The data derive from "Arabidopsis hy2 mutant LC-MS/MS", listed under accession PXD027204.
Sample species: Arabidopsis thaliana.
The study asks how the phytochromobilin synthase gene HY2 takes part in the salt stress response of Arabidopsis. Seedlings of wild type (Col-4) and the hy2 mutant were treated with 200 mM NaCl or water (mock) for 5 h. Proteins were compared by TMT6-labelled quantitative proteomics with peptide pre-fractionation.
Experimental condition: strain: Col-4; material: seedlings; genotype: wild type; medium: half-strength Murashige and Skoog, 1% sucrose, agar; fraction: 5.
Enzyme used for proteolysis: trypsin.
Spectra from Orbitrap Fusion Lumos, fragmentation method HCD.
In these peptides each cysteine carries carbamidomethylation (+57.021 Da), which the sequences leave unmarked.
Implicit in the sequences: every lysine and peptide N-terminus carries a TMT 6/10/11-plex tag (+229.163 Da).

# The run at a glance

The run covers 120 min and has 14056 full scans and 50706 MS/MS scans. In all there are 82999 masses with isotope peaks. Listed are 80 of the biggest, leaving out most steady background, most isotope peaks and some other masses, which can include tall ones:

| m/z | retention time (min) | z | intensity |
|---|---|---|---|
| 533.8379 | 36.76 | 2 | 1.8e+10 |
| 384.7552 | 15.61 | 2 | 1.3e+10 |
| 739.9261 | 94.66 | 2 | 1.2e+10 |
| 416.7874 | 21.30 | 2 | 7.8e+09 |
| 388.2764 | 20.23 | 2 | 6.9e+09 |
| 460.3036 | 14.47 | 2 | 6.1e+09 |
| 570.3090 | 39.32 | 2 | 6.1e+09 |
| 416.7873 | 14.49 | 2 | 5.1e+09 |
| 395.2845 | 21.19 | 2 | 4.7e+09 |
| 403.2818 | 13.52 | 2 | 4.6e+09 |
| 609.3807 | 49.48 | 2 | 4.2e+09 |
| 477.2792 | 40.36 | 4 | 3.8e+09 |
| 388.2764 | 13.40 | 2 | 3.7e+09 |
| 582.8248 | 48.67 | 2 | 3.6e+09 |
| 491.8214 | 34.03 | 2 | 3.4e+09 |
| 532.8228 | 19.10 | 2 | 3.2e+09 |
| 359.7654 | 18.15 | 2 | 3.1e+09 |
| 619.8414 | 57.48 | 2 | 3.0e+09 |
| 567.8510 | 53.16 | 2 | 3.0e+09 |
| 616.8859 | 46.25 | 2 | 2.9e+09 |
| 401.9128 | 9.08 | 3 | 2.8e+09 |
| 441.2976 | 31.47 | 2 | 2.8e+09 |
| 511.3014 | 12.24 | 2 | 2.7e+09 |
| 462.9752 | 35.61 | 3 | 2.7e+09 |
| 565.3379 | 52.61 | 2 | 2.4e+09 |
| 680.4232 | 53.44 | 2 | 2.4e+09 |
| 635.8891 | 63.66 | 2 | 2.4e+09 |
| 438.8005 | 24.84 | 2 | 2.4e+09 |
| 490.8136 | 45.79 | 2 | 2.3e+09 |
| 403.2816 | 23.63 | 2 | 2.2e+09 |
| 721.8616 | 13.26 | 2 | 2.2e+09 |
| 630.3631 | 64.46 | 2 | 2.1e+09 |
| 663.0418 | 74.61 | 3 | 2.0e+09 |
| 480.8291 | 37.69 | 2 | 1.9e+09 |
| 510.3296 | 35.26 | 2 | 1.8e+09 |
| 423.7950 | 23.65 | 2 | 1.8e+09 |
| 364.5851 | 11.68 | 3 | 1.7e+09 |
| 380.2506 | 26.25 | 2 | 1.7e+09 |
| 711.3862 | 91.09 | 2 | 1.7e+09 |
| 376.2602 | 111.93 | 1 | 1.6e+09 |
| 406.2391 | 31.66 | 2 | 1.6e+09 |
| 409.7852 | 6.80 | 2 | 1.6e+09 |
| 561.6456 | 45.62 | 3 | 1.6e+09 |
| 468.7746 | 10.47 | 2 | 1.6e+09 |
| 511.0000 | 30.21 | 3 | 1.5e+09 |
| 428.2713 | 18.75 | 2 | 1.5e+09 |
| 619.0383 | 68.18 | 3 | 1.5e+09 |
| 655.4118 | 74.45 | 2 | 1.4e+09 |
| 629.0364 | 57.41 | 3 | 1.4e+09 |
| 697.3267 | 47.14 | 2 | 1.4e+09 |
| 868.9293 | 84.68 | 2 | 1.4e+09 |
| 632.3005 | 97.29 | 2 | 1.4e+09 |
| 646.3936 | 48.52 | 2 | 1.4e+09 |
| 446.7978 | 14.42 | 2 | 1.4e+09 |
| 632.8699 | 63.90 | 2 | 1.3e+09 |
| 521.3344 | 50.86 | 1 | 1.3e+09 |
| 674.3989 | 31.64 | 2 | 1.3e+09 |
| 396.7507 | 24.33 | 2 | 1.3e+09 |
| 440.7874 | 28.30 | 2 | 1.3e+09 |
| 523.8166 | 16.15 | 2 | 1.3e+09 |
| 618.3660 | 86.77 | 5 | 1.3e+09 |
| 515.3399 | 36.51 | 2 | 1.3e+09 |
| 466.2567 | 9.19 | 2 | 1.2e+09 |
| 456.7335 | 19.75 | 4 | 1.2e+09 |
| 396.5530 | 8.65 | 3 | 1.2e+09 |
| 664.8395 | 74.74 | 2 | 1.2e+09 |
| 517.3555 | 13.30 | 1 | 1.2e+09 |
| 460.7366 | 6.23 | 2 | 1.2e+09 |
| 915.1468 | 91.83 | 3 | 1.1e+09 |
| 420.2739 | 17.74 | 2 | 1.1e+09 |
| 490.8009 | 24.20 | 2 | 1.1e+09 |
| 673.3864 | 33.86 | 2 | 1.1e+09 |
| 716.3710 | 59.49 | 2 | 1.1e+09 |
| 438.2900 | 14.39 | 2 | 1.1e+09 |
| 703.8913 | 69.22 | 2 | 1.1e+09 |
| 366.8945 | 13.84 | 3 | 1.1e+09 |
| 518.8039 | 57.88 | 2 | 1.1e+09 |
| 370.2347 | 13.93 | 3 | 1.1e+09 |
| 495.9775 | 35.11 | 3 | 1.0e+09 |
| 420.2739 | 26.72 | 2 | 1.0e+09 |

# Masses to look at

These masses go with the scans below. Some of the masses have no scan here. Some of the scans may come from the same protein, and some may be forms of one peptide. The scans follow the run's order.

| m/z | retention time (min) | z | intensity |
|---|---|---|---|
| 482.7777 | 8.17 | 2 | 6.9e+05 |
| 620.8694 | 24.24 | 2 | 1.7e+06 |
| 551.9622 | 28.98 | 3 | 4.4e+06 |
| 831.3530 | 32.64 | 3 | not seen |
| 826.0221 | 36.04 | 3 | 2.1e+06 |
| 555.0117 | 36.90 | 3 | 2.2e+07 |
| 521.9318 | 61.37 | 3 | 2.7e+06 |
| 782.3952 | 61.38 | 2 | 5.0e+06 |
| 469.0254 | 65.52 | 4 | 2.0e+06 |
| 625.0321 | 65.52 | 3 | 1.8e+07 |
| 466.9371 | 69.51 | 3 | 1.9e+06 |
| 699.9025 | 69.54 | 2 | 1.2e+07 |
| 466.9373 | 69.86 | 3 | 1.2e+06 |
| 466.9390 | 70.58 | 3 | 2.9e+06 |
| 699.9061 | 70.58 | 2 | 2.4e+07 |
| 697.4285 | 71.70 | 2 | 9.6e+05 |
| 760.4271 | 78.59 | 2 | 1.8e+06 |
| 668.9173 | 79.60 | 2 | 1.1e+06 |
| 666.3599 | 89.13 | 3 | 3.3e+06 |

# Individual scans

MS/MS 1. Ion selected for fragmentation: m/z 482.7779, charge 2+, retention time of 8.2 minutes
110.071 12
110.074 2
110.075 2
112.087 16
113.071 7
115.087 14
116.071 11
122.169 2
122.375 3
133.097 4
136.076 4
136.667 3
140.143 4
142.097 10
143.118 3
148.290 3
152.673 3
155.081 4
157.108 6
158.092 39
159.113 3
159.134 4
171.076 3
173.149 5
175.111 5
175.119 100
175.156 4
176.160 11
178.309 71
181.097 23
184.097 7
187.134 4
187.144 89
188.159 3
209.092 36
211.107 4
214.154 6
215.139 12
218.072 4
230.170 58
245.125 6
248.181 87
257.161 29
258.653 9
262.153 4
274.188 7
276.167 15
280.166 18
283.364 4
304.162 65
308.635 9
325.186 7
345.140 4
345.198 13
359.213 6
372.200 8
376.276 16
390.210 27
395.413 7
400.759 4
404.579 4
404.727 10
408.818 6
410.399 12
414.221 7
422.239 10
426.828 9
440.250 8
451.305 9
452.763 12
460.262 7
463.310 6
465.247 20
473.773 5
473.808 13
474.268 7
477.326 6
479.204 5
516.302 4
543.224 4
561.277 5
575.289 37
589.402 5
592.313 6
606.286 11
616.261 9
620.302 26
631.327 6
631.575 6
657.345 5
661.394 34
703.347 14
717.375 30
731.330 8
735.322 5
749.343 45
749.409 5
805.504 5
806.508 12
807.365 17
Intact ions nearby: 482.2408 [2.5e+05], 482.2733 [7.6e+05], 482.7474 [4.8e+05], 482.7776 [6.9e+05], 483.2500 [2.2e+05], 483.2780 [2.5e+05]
Peptide call: no confident match

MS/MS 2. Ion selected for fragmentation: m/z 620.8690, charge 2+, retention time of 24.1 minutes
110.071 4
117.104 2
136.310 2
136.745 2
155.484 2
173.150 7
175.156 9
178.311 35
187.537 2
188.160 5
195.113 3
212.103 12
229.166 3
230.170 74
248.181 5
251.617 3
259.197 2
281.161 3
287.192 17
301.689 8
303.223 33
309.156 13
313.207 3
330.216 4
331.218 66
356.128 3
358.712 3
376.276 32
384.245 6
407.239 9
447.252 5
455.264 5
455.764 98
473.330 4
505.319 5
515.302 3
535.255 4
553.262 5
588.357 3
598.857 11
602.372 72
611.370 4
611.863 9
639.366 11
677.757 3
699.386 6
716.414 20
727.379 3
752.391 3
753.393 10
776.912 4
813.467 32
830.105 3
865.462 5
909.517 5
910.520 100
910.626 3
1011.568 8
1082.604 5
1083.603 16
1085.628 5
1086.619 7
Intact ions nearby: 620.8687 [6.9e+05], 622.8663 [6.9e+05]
Peptide call: TPPNPEK (prob. 0.99)
Peaks accounted for: 195.11: internal PP, 212.10: internal PN, 230.17: tag ion, 303.22: a1, 309.16: internal PPN, 331.22: b1, 358.71: y4++, 376.28: y1, 407.24: y5++, 447.25: y6-NH3++, 455.76: y6++, 505.32: y2, 535.26: internal PPNPE, 602.37: y3, 611.37: a4, 611.86: p-H2O++, 639.37: b4, 699.39: y4-NH3, 716.41: y4, 813.47: y5, 865.46: b6, 910.52: y6

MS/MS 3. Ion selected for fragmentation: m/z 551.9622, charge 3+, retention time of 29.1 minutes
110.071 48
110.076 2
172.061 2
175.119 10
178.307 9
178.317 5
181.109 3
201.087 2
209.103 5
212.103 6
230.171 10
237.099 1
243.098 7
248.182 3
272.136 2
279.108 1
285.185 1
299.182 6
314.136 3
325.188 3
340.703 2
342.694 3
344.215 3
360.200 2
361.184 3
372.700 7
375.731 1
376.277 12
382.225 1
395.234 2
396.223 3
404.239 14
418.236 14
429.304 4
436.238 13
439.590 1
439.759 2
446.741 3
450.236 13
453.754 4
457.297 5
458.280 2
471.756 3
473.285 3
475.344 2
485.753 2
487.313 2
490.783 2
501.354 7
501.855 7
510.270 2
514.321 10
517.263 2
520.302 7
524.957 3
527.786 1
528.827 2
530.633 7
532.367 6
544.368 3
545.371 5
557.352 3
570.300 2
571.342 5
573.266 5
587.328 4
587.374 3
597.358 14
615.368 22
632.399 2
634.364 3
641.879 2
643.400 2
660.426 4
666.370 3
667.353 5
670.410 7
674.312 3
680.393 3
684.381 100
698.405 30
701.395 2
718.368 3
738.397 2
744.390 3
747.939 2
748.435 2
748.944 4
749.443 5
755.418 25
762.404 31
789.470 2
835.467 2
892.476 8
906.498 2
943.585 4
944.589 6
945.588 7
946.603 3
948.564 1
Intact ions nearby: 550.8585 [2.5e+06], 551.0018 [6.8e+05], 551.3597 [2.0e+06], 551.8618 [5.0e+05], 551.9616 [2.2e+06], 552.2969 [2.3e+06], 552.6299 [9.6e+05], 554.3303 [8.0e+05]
Peptide call: GGIGTM[+15.9949]HAPNLANR (prob. 0.99)
Peaks accounted for: 110.07: H immonium, 175.12: y1, 181.11: internal HA-CO, 209.10: internal HA, 212.10: internal PN, 230.17: tag ion, 272.14: y2-NH3, 325.19: internal PNL, 342.69: y6++, 344.22: b2, 360.20: y3, 396.22: internal APNL, 429.30: a3, 446.74: y8++, 450.24: b7++, 457.30: b3, 473.29: y4, 485.75: b8++, 510.27: internal PNLAN, 514.32: b4, 530.63: p-CH4SO+++, 570.30: y5-NH3, 587.33: y5, 587.37: a5, 597.36: b5-H2O, 615.37: b5, 667.35: y6-NH3, 684.38: y6, 698.41: b6-CH4SO, 738.40: y7-NH3, 744.39: b6-H2O, 755.42: y7, 762.40: b6, 835.47: b7-CH4SO, 892.48: y8, 906.50: b8-CH4SO

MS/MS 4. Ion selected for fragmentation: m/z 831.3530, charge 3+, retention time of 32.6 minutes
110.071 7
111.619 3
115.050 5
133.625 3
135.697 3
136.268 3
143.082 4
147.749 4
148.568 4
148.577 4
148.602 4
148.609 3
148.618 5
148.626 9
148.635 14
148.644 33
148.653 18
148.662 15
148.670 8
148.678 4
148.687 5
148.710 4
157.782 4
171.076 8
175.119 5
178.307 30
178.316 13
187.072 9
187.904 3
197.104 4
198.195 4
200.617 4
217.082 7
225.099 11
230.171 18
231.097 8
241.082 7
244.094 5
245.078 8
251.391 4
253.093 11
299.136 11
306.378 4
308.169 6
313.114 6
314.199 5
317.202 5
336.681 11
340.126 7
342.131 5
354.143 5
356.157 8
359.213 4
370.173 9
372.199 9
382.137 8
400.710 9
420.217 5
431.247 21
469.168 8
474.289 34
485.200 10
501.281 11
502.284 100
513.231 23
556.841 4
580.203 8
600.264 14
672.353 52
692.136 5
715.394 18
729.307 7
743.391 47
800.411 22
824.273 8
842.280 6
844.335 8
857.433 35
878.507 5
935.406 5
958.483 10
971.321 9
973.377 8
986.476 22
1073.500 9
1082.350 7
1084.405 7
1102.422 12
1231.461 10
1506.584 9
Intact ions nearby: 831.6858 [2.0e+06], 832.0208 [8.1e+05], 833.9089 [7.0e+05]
Peptide call: SGGAP[+15.9949]GAGGESSTEEEDESHDEL (prob. 0.75)
Peaks accounted for: 110.07: H immonium, 115.05: internal GG, 143.08: internal P[+15.9949]G-CO, 171.08: internal P[+15.9949]G, 187.07: internal GE, 197.10: internal SH-CO, 217.08: internal ES, 225.10: internal SH, 230.17: tag ion, 231.10: internal TE, 244.09: internal GGE, 245.08: internal ED, 253.09: internal HD, 299.14: internal GGAP[+15.9949], 317.20: b1, 340.13: internal SHD, 354.14: internal ESH, 356.16: internal P[+15.9949]GAGG, 382.14: internal HDE, 431.25: b3, 469.17: internal DESH, 474.29: a4, 485.20: internal P[+15.9949]GAGGE, 502.28: b4, 513.23: y4, 600.26: y5, 672.35: b6, 715.39: a7, 729.31: y6, 743.39: b7, 800.41: b8, 844.34: y7, 857.43: b9, 958.48: a10, 973.38: y8, 986.48: b10, 1073.50: b11, 1084.41: y9-H2O, 1102.42: y9, 1231.46: y10, 1506.58: y13

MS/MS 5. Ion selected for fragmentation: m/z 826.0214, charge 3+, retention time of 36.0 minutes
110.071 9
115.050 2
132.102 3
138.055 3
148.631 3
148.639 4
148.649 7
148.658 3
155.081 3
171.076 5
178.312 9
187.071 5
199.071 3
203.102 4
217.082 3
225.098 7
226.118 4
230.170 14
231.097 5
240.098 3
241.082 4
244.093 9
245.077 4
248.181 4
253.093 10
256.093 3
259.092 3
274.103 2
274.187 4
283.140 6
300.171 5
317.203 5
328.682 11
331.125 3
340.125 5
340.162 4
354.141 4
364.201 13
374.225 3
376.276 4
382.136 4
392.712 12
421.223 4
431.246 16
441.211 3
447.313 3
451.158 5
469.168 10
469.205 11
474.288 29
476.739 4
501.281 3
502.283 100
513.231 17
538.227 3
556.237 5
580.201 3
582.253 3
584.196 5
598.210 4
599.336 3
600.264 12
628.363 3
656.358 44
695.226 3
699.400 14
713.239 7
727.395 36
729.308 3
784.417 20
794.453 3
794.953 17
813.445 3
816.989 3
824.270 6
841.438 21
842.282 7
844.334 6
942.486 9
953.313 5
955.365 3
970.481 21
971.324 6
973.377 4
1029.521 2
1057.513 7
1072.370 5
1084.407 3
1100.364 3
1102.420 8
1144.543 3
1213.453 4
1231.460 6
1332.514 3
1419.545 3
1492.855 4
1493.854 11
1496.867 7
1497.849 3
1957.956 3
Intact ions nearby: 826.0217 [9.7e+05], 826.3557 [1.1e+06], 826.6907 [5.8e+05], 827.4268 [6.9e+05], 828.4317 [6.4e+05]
Peptide call: SGGAPGAGGESSTEEEDESHDEL (prob. 0.99)
Peaks accounted for: 110.07: H immonium, 115.05: internal GG, 132.10: y1, 155.08: internal PG, 187.07: internal GE, 199.07: internal ES-H2O, 203.10: internal TE-CO, 217.08: internal ES, 225.10: internal SH, 226.12: internal GAP, 230.17: tag ion, 231.10: internal TE, 241.08: internal EE-H2O, 244.09: internal GGE, 245.08: internal ED, 253.09: internal HD, 256.09: internal GES-H2O, 259.09: internal EE, 274.10: internal GES, 283.14: internal GGAP, 317.20: b1, 331.13: internal GGES, 340.13: internal SHD, 340.16: internal PGAGG, 354.14: internal ESH, 374.23: b2, 382.14: internal HDE, 431.25: b3, 469.17: internal DESH, 469.21: internal PGAGGE, 474.29: a4, 502.28: b4, 513.23: y4, 582.25: y5-H2O, 599.34: b5, 600.26: y5, 628.36: a6, 656.36: b6, 699.40: a7, 727.40: b7, 729.31: y6, 784.42: b8, 813.45: a9, 841.44: b9, 844.33: y7, 942.49: a10, 955.37: y8-H2O, 970.48: b10, 973.38: y8, 1029.52: a11, 1057.51: b11, 1084.41: y9-H2O, 1102.42: y9, 1144.54: b12, 1213.45: y10-H2O, 1231.46: y10, 1332.51: y11, 1419.55: y12

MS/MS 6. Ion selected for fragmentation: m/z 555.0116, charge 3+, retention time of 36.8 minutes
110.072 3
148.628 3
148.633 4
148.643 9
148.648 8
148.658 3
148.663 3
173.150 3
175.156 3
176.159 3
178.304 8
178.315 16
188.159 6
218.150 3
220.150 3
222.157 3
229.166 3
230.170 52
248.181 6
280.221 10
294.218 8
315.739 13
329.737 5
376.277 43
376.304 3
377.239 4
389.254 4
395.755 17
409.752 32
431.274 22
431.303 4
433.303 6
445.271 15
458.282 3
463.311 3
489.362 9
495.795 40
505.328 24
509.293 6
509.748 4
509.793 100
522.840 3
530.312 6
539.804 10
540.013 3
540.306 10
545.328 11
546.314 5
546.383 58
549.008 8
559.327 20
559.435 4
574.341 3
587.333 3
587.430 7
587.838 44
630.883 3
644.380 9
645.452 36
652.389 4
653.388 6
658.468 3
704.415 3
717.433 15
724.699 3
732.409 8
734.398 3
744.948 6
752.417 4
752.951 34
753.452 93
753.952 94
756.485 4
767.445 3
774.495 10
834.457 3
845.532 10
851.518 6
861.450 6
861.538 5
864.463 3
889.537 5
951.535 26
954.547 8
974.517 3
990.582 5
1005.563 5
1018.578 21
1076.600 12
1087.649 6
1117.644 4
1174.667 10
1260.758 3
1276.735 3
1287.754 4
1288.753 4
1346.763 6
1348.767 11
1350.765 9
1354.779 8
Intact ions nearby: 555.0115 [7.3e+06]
Peptide call: KACAEVGIK (prob. 0.99)
Peaks accounted for: 230.17: tag ion, 294.22: b1++, 329.74: b2++, 376.28: y1, 409.75: b3++, 445.27: b4++, 489.36: y2, 509.79: b5++, 546.38: y3, 549.01: p-H2O+++, 559.33: b6++, 559.44: a1, 587.43: b1, 587.84: b7++, 644.38: b8++, 645.45: y4, 658.47: b2, 756.49: y5-H2O, 774.50: y5, 845.53: y6, 861.54: a4, 889.54: b4, 990.58: a5, 1005.56: y7, 1018.58: b5, 1076.60: y8, 1117.64: b6, 1174.67: b7, 1287.75: b8, 1288.75: b8 13C

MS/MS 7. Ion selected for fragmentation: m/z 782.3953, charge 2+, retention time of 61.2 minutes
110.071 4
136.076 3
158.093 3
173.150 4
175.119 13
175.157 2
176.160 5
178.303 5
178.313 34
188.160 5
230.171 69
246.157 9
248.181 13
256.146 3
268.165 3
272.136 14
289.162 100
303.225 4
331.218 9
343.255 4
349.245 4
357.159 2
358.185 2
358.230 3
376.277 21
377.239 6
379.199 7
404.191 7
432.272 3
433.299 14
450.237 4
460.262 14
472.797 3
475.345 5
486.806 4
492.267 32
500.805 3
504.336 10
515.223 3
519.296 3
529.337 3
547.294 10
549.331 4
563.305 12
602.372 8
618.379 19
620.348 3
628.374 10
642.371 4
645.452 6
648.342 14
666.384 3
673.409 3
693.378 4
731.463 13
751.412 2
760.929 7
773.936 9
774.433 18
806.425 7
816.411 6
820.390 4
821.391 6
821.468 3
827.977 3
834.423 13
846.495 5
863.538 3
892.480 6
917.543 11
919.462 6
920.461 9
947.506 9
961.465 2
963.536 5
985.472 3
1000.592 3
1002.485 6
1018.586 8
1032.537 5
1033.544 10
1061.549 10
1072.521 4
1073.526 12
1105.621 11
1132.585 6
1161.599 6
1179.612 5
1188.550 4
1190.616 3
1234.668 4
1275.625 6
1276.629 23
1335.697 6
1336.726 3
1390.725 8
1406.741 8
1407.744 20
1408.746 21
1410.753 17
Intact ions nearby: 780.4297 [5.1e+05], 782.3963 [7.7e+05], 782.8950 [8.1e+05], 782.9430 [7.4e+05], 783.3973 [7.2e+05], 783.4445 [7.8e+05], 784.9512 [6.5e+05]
Peptide call: FDAPCVLQN[+0.9840]NR (prob. 0.99)
Peaks accounted for: 158.09: y1-NH3, 175.12: y1, 230.17: tag ion, 272.14: y2-NH3, 289.16: y2, 349.25: a1, 357.16: internal PCV, 377.24: b1, 404.19: y3, 492.27: b2, 515.22: y4-NH3, 563.31: b3, 820.39: b5, 919.46: b6, 1032.54: b7, 1072.52: y9, 1275.63: b9

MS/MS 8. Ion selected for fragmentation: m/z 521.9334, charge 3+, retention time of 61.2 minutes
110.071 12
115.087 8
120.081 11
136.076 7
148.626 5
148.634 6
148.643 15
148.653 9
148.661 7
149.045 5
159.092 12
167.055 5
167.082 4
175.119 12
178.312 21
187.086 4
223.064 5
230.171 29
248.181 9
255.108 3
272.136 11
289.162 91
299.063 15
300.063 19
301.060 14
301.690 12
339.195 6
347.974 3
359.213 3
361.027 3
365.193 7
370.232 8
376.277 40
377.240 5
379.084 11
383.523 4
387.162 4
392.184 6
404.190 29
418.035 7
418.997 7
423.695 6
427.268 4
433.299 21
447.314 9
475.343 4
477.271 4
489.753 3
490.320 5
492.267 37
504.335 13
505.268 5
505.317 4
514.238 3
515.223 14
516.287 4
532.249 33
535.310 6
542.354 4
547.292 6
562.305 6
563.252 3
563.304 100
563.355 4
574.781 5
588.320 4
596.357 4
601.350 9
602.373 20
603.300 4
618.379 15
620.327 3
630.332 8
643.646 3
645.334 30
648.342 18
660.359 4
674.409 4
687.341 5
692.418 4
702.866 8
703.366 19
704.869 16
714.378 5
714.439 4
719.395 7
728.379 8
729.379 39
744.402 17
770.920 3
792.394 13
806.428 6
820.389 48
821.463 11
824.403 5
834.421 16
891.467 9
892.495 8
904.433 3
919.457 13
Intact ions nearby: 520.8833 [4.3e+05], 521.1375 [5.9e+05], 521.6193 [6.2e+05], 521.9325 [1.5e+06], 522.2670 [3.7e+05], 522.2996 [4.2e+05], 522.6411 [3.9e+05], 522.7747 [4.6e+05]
The same neutral mass as scan 7, at another charge and at about the same time. Recurring here: scan 7's b1, b2, b3, b5, b6, y1, y2 and y3.
Peptide call: FDAPCVLQN[+0.9840]NR (prob. 0.99)
Peaks accounted for: 120.08: F immonium, 175.12: y1, 230.17: tag ion, 272.14: y2-NH3, 289.16: y2, 377.24: b1, 387.16: y3-NH3, 404.19: y3, 492.27: b2, 514.24: y4-H2O, 515.22: y4-NH3, 532.25: y4, 535.31: a3, 563.30: b3, 645.33: y5, 660.36: b4, 744.40: y6, 792.39: a5, 820.39: b5, 891.47: a6, 904.43: y7, 919.46: b6

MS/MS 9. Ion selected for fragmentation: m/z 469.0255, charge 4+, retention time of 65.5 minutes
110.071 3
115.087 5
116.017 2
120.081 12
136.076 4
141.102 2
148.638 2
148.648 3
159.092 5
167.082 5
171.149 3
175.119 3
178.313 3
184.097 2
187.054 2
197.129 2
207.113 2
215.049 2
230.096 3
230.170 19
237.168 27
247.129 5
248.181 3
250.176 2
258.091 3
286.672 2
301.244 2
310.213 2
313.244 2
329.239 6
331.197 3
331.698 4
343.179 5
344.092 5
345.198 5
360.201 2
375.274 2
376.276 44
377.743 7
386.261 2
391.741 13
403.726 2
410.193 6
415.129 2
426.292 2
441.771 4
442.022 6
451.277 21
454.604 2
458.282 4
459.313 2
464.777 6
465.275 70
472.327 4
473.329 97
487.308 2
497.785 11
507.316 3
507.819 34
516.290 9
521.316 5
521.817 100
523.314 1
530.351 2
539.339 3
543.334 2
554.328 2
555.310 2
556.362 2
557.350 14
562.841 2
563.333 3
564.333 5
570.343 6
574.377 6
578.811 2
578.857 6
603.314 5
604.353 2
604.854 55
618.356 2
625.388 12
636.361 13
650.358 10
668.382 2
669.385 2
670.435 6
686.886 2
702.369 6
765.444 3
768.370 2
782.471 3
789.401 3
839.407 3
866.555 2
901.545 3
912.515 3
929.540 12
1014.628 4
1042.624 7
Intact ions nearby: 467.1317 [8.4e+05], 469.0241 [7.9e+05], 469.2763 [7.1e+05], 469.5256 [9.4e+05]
Peptide call: GREPLFLPCTPK (prob. 0.99)
Peaks accounted for: 120.08: F immonium, 230.10: internal PC-CO, 230.17: tag ion, 237.17: y2++, 258.09: internal PC, 286.67: b3++, 376.28: y1, 391.74: b5++, 465.28: b6++, 473.33: y2, 521.82: b7++, 554.33: b3-H2O, 555.31: b3-NH3, 556.36: y3-H2O, 557.35: y3-NH3, 570.34: b8++, 574.38: y3, 650.36: b9++, 669.39: b4, 765.44: b5-NH3, 782.47: b5, 901.55: a6, 912.52: b6-NH3, 929.54: b6, 1014.63: a7, 1042.62: b7

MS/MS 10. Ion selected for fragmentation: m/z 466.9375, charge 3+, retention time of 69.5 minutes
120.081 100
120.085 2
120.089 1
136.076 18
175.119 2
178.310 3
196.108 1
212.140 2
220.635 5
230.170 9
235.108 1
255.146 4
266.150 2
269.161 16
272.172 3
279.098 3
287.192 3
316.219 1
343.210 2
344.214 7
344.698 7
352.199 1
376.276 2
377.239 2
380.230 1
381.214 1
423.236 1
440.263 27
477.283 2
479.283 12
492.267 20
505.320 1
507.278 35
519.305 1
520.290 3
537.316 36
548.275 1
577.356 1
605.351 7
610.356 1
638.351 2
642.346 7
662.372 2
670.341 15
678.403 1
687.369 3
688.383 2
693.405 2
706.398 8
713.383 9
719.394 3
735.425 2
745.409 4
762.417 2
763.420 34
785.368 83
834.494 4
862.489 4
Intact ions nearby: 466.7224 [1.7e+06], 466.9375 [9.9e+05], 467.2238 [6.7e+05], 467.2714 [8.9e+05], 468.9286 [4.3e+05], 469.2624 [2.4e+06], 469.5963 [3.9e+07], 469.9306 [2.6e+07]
Peptide call: FDLTGVPPAPR (prob. 0.99)
Peaks accounted for: 120.08: F immonium, 175.12: y1, 220.64: y4++, 230.17: tag ion, 255.15: y2-NH3, 266.15: internal PPA, 269.16: y5++, 272.17: y2, 343.21: y3, 377.24: b1, 423.24: y4-NH3, 440.26: y4, 492.27: b2, 520.29: y5-NH3, 537.32: y5, 577.36: a3, 605.35: b3, 678.40: a4, 688.38: b4-H2O, 693.41: y7, 706.40: b4, 735.43: a5, 745.41: b5-H2O, 763.42: b5, 834.49: a6, 862.49: b6

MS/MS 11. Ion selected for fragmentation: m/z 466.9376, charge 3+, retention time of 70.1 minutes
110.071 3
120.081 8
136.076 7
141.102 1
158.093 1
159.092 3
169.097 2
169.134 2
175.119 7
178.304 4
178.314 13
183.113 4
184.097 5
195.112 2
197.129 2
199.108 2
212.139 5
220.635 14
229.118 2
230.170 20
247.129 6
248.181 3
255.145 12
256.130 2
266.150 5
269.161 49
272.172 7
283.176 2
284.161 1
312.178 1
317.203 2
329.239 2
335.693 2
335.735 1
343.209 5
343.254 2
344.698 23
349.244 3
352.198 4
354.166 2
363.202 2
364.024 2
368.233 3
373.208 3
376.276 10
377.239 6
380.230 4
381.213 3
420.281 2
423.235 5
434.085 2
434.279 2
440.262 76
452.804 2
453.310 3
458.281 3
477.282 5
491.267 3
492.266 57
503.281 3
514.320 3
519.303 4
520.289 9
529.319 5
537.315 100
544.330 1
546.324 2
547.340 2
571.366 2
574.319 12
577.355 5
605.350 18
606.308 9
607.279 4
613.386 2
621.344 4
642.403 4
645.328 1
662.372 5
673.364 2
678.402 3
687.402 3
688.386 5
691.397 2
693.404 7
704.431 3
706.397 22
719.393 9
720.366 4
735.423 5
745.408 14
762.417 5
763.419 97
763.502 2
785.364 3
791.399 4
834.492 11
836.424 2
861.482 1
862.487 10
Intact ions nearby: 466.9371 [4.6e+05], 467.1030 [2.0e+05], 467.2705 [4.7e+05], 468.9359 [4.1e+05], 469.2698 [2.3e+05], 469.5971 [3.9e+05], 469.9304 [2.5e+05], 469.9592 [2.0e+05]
Same precursor as scan 10. Shared peaks include scan 10's y1, y2, y3, y4, y4++, y5, y5++ and y7.
Peptide call: FDLTGVPPAPR (prob. 0.99)
Peaks accounted for: 120.08: F immonium, 141.10: internal PA-CO, 158.09: y1-NH3, 169.10: internal PA, 169.13: internal VP-CO, 175.12: y1, 195.11: internal PP, 197.13: internal VP, 220.64: y4++, 229.12: internal DL, 230.17: tag ion, 255.15: y2-NH3, 266.15: internal PPA, 269.16: y5++, 272.17: y2, 343.21: y3, 349.24: a1, 363.20: internal PPAP, 377.24: b1, 423.24: y4-NH3, 440.26: y4, 492.27: b2, 520.29: y5-NH3, 537.32: y5, 577.36: a3, 605.35: b3, 678.40: a4, 688.39: b4-H2O, 693.40: y7, 706.40: b4, 735.42: a5, 745.41: b5-H2O, 763.42: b5, 834.49: a6, 862.49: b6

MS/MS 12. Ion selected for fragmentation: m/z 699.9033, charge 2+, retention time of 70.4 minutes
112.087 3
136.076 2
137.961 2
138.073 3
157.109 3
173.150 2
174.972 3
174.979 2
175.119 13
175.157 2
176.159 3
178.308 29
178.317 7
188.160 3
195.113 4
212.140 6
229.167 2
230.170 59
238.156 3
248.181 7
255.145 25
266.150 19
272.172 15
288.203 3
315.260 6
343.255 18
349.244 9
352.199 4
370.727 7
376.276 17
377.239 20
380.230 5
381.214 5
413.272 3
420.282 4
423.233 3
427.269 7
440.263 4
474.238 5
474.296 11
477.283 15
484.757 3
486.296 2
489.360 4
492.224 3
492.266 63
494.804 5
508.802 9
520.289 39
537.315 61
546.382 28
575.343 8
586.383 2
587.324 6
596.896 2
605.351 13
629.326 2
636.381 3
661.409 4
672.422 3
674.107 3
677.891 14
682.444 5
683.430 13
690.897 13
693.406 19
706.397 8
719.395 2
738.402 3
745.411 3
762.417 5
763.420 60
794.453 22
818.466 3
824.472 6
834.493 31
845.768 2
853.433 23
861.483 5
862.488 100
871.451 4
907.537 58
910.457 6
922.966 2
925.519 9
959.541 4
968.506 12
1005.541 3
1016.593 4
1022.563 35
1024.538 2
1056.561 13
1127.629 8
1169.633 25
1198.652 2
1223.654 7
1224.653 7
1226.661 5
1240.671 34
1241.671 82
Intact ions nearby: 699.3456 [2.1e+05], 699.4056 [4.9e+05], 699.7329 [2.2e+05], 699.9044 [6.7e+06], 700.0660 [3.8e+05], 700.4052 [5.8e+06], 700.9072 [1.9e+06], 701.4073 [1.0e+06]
Same neutral mass as scan 11, in a different charge state and at about the same time. Shared peaks include that scan's b4, b5, b6, y1, y2, y4, y5 and y7.
Peptide call: FDLTGVPPAPR (prob. 0.99)
Peaks accounted for: 112.09: R-NH3 immonium, 157.11: y1-H2O, 175.12: y1, 195.11: internal PP, 230.17: tag ion, 255.15: y2-NH3, 266.15: internal PPA, 272.17: y2, 349.24: a1, 377.24: b1, 423.23: y4-NH3, 440.26: y4, 492.27: b2, 520.29: y5-NH3, 537.32: y5, 605.35: b3, 636.38: y6, 690.90: p-H2O++, 693.41: y7, 706.40: b4, 745.41: b5-H2O, 763.42: b5, 794.45: y8, 834.49: a6, 862.49: b6, 907.54: y9, 959.54: b7, 1005.54: y10-NH3, 1022.56: y10, 1127.63: b9

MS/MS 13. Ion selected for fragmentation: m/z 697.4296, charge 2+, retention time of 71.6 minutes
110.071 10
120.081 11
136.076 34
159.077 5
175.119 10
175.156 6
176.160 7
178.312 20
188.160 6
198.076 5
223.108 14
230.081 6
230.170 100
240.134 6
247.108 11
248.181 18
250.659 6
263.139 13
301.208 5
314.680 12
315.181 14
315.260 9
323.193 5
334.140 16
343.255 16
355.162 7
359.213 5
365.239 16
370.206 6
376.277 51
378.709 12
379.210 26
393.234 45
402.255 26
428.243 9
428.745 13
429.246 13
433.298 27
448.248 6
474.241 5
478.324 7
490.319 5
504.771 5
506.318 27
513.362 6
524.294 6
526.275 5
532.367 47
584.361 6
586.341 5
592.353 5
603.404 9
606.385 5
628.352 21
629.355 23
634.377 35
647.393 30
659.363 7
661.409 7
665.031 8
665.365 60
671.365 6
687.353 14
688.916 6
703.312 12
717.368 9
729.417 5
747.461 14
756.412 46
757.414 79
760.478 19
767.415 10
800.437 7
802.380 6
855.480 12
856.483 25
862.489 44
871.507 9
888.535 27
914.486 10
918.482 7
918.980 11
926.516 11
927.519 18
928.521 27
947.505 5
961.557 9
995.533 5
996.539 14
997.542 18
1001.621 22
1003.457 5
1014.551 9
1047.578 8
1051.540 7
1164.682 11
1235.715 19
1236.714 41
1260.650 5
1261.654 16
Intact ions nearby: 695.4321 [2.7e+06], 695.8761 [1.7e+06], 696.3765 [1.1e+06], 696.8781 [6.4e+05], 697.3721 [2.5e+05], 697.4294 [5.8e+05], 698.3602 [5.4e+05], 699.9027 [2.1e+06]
Peptide call: YIQIDVGK (prob. 0.99)
Peaks accounted for: 136.08: Y immonium, 230.17: tag ion, 365.24: a1, 376.28: y1, 393.23: b1, 433.30: y2, 478.32: a2, 506.32: b2, 532.37: y3, 606.39: a3, 634.38: b3, 647.39: y4, 688.92: p-NH3++, 747.46: b4, 760.48: y5, 862.49: b5, 871.51: y6-NH3, 888.54: y6, 961.56: b6, 1001.62: y7

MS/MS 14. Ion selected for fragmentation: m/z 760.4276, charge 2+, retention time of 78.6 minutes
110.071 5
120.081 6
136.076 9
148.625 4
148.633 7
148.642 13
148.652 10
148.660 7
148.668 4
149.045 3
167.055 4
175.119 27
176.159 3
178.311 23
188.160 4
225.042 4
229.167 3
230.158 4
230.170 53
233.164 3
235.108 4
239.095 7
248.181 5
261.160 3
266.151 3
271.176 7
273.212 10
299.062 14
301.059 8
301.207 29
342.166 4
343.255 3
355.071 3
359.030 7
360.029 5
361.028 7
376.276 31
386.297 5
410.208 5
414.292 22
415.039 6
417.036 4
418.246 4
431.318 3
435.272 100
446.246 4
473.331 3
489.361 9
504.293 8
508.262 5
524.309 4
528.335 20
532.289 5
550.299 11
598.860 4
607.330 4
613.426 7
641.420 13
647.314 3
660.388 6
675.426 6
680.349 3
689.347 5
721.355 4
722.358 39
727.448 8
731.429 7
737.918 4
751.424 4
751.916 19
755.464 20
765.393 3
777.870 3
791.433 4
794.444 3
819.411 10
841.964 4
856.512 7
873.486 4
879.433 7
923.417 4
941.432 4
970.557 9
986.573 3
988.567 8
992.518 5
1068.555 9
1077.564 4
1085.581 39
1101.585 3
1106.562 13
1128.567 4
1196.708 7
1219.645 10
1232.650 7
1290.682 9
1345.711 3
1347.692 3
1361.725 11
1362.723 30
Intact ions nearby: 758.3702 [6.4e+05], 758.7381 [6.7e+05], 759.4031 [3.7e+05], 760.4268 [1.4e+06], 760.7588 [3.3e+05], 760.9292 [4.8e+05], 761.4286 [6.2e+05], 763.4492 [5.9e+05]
Peptide call: AINLNTNN[+0.9840]FIR (prob. 0.99)
Peaks accounted for: 120.08: F immonium, 175.12: y1, 230.17: tag ion, 233.16: internal FI-CO, 261.16: internal FI, 271.18: y2-NH3, 273.21: a1, 301.21: b1, 386.30: a2, 414.29: b2, 418.25: y3-NH3, 435.27: y3, 528.34: b3, 532.29: y4-H2O, 550.30: y4, 613.43: a4, 641.42: b4, 647.31: y5-NH3, 751.42: p-H2O++, 751.92: p-NH3++, 755.46: b5, 765.39: y6, 856.51: b6, 879.43: y7, 970.56: b7, 992.52: y8, 1068.56: b8-NH3, 1085.58: b8, 1106.56: y9, 1219.65: y10, 1232.65: b9

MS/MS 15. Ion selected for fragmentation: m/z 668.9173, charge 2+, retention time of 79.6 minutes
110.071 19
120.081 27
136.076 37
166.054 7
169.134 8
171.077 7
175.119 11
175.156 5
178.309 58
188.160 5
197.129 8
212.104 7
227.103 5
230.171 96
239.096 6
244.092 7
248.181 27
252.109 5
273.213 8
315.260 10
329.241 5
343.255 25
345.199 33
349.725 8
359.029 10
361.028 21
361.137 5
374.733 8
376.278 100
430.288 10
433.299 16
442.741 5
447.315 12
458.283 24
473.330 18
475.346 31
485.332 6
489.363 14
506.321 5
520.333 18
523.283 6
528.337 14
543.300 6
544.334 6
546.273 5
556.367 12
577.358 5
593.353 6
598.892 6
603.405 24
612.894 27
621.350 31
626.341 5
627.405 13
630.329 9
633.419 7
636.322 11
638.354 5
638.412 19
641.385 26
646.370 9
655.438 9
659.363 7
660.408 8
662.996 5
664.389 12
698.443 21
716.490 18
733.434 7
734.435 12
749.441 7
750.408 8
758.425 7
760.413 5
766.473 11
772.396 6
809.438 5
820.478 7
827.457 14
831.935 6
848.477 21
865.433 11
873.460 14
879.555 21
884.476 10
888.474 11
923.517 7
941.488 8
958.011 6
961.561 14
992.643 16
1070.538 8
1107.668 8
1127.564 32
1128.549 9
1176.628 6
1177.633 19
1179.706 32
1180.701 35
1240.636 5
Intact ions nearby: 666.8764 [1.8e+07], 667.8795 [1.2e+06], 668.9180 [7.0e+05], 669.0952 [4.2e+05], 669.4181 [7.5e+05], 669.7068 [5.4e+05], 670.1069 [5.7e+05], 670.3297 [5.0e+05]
Peptide call: DLYLNLK (prob. 0.98)
Peaks accounted for: 136.08: Y immonium, 230.17: tag ion, 345.20: b1, 376.28: y1, 430.29: a2, 458.28: b2, 489.36: y2, 593.35: a3, 603.41: y3, 621.35: b3, 660.41: p-NH3++, 716.49: y4, 734.44: b4, 820.48: a5, 848.48: b5, 879.56: y5, 961.56: b6, 992.64: y6
Probable co-eluting peptide: IYASYGGEGIQYVK (3+, m/z 669.37): 475.35: y2, 506.32: b2, 577.36: b3, 638.41: y3, 664.39: b4, 766.47: y4, 827.46: b5, 884.48: b6, 1070.54: b8, 1127.56: b9

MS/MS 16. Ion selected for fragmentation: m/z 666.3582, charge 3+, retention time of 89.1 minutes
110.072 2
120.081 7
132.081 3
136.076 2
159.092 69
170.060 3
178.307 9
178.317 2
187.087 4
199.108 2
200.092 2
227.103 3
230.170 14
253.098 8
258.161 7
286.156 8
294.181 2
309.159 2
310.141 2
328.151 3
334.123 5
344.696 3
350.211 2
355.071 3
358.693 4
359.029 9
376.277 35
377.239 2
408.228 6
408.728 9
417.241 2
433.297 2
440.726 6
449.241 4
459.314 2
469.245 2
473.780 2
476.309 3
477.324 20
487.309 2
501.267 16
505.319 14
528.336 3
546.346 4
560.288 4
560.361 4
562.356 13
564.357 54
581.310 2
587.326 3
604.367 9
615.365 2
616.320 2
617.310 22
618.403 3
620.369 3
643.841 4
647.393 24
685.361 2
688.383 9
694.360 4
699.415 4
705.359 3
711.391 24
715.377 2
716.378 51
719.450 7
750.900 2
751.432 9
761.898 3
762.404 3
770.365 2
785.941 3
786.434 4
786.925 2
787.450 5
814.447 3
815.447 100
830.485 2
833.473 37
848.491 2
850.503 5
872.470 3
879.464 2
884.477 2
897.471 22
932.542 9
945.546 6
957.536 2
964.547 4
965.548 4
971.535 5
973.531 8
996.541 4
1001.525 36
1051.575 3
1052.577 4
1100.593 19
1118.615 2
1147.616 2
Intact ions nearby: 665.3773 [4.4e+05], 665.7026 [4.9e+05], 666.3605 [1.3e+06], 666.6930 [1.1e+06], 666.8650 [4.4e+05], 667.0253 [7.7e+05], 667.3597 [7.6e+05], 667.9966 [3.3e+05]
Peptide call: DSQGVVWVWM[+15.9949]STK (prob. 0.99)
Peaks accounted for: 159.09: W immonium, 230.17: tag ion, 258.16: internal VW-CO, 286.16: internal VW, 334.12: internal WM[+15.9949], 376.28: y1, 417.24: y5-CH4SO++, 440.73: y5-NH3++, 449.24: y5++, 459.31: y2-H2O, 477.32: y2, 546.35: y3-H2O, 560.29: b3, 564.36: y3, 617.31: b4, 647.39: y4-CH4SO, 688.38: a5, 694.36: y4-NH3, 711.39: y4, 716.38: b5, 787.45: a6, 815.45: b6, 833.47: y5-CH4SO, 879.46: y5-H2O, 897.47: y5, 932.54: y6-CH4SO, 973.53: a7, 996.54: y6, 1001.53: b7, 1100.59: b8, 1118.62: y7-CH4SO

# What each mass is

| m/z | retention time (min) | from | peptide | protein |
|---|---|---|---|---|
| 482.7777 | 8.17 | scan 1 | unlabelled | - |
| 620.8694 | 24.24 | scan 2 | TPPNPEK | TIC55 |
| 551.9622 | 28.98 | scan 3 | GGIGTM[+15.9949]HAPNLANR | TIC55 |
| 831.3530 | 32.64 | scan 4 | SGGAP[+15.9949]GAGGESSTEEEDESHDEL (uncertain) | BIP2, if the peptide is right |
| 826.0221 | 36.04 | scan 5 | SGGAPGAGGESSTEEEDESHDEL | BIP2 |
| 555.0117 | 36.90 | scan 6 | KACAEVGIK | FOLD2 |
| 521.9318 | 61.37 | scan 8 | FDAPCVLQN[+0.9840]NR | TIC55 |
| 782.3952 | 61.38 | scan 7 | FDAPCVLQN[+0.9840]NR | TIC55 |
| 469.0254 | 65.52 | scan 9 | GREPLFLPCTPK | FOLD2 |
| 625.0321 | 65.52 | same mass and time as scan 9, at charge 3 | GREPLFLPCTPK | FOLD2 |
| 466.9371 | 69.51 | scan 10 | FDLTGVPPAPR | BIP2 |
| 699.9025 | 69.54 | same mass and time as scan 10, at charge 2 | FDLTGVPPAPR | BIP2 |
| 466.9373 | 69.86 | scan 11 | FDLTGVPPAPR | BIP2 |
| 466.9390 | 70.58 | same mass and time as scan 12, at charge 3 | FDLTGVPPAPR | BIP2 |
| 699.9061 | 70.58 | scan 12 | FDLTGVPPAPR | BIP2 |
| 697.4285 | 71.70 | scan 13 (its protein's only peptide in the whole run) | YIQIDVGK | At1g30300 (Q6NNG9) (rests on one peptide) |
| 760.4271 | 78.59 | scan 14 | AINLNTNN[+0.9840]FIR | TIC55 |
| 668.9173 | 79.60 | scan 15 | DLYLNLK | TIC55 |
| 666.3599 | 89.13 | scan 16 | DSQGVVWVWM[+15.9949]STK | TIC55 |

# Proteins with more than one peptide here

- Scans 2, 3, 7, 8, 14, 15 and 16: 6 peptides of Protein TIC 55, chloroplastic (TIC55, Q9SK50). These scans cover residues 186-205, 293-303, 383-389, 446-459 and 524-534 of its 539 residues.
- Scans 5, 10, 11 and 12: 2 peptides of Heat shock 70 kDa protein BIP2 (BIP2, Q39043). These scans cover residues 490-500 and 646-668 of its 668 residues. Scan 4 may belong here too.
- Scans 6 and 9: 2 peptides of Bifunctional protein FolD 2 (FOLD2, Q9LHH7). These scans cover residues 62-70 and 141-152 of its 299 residues.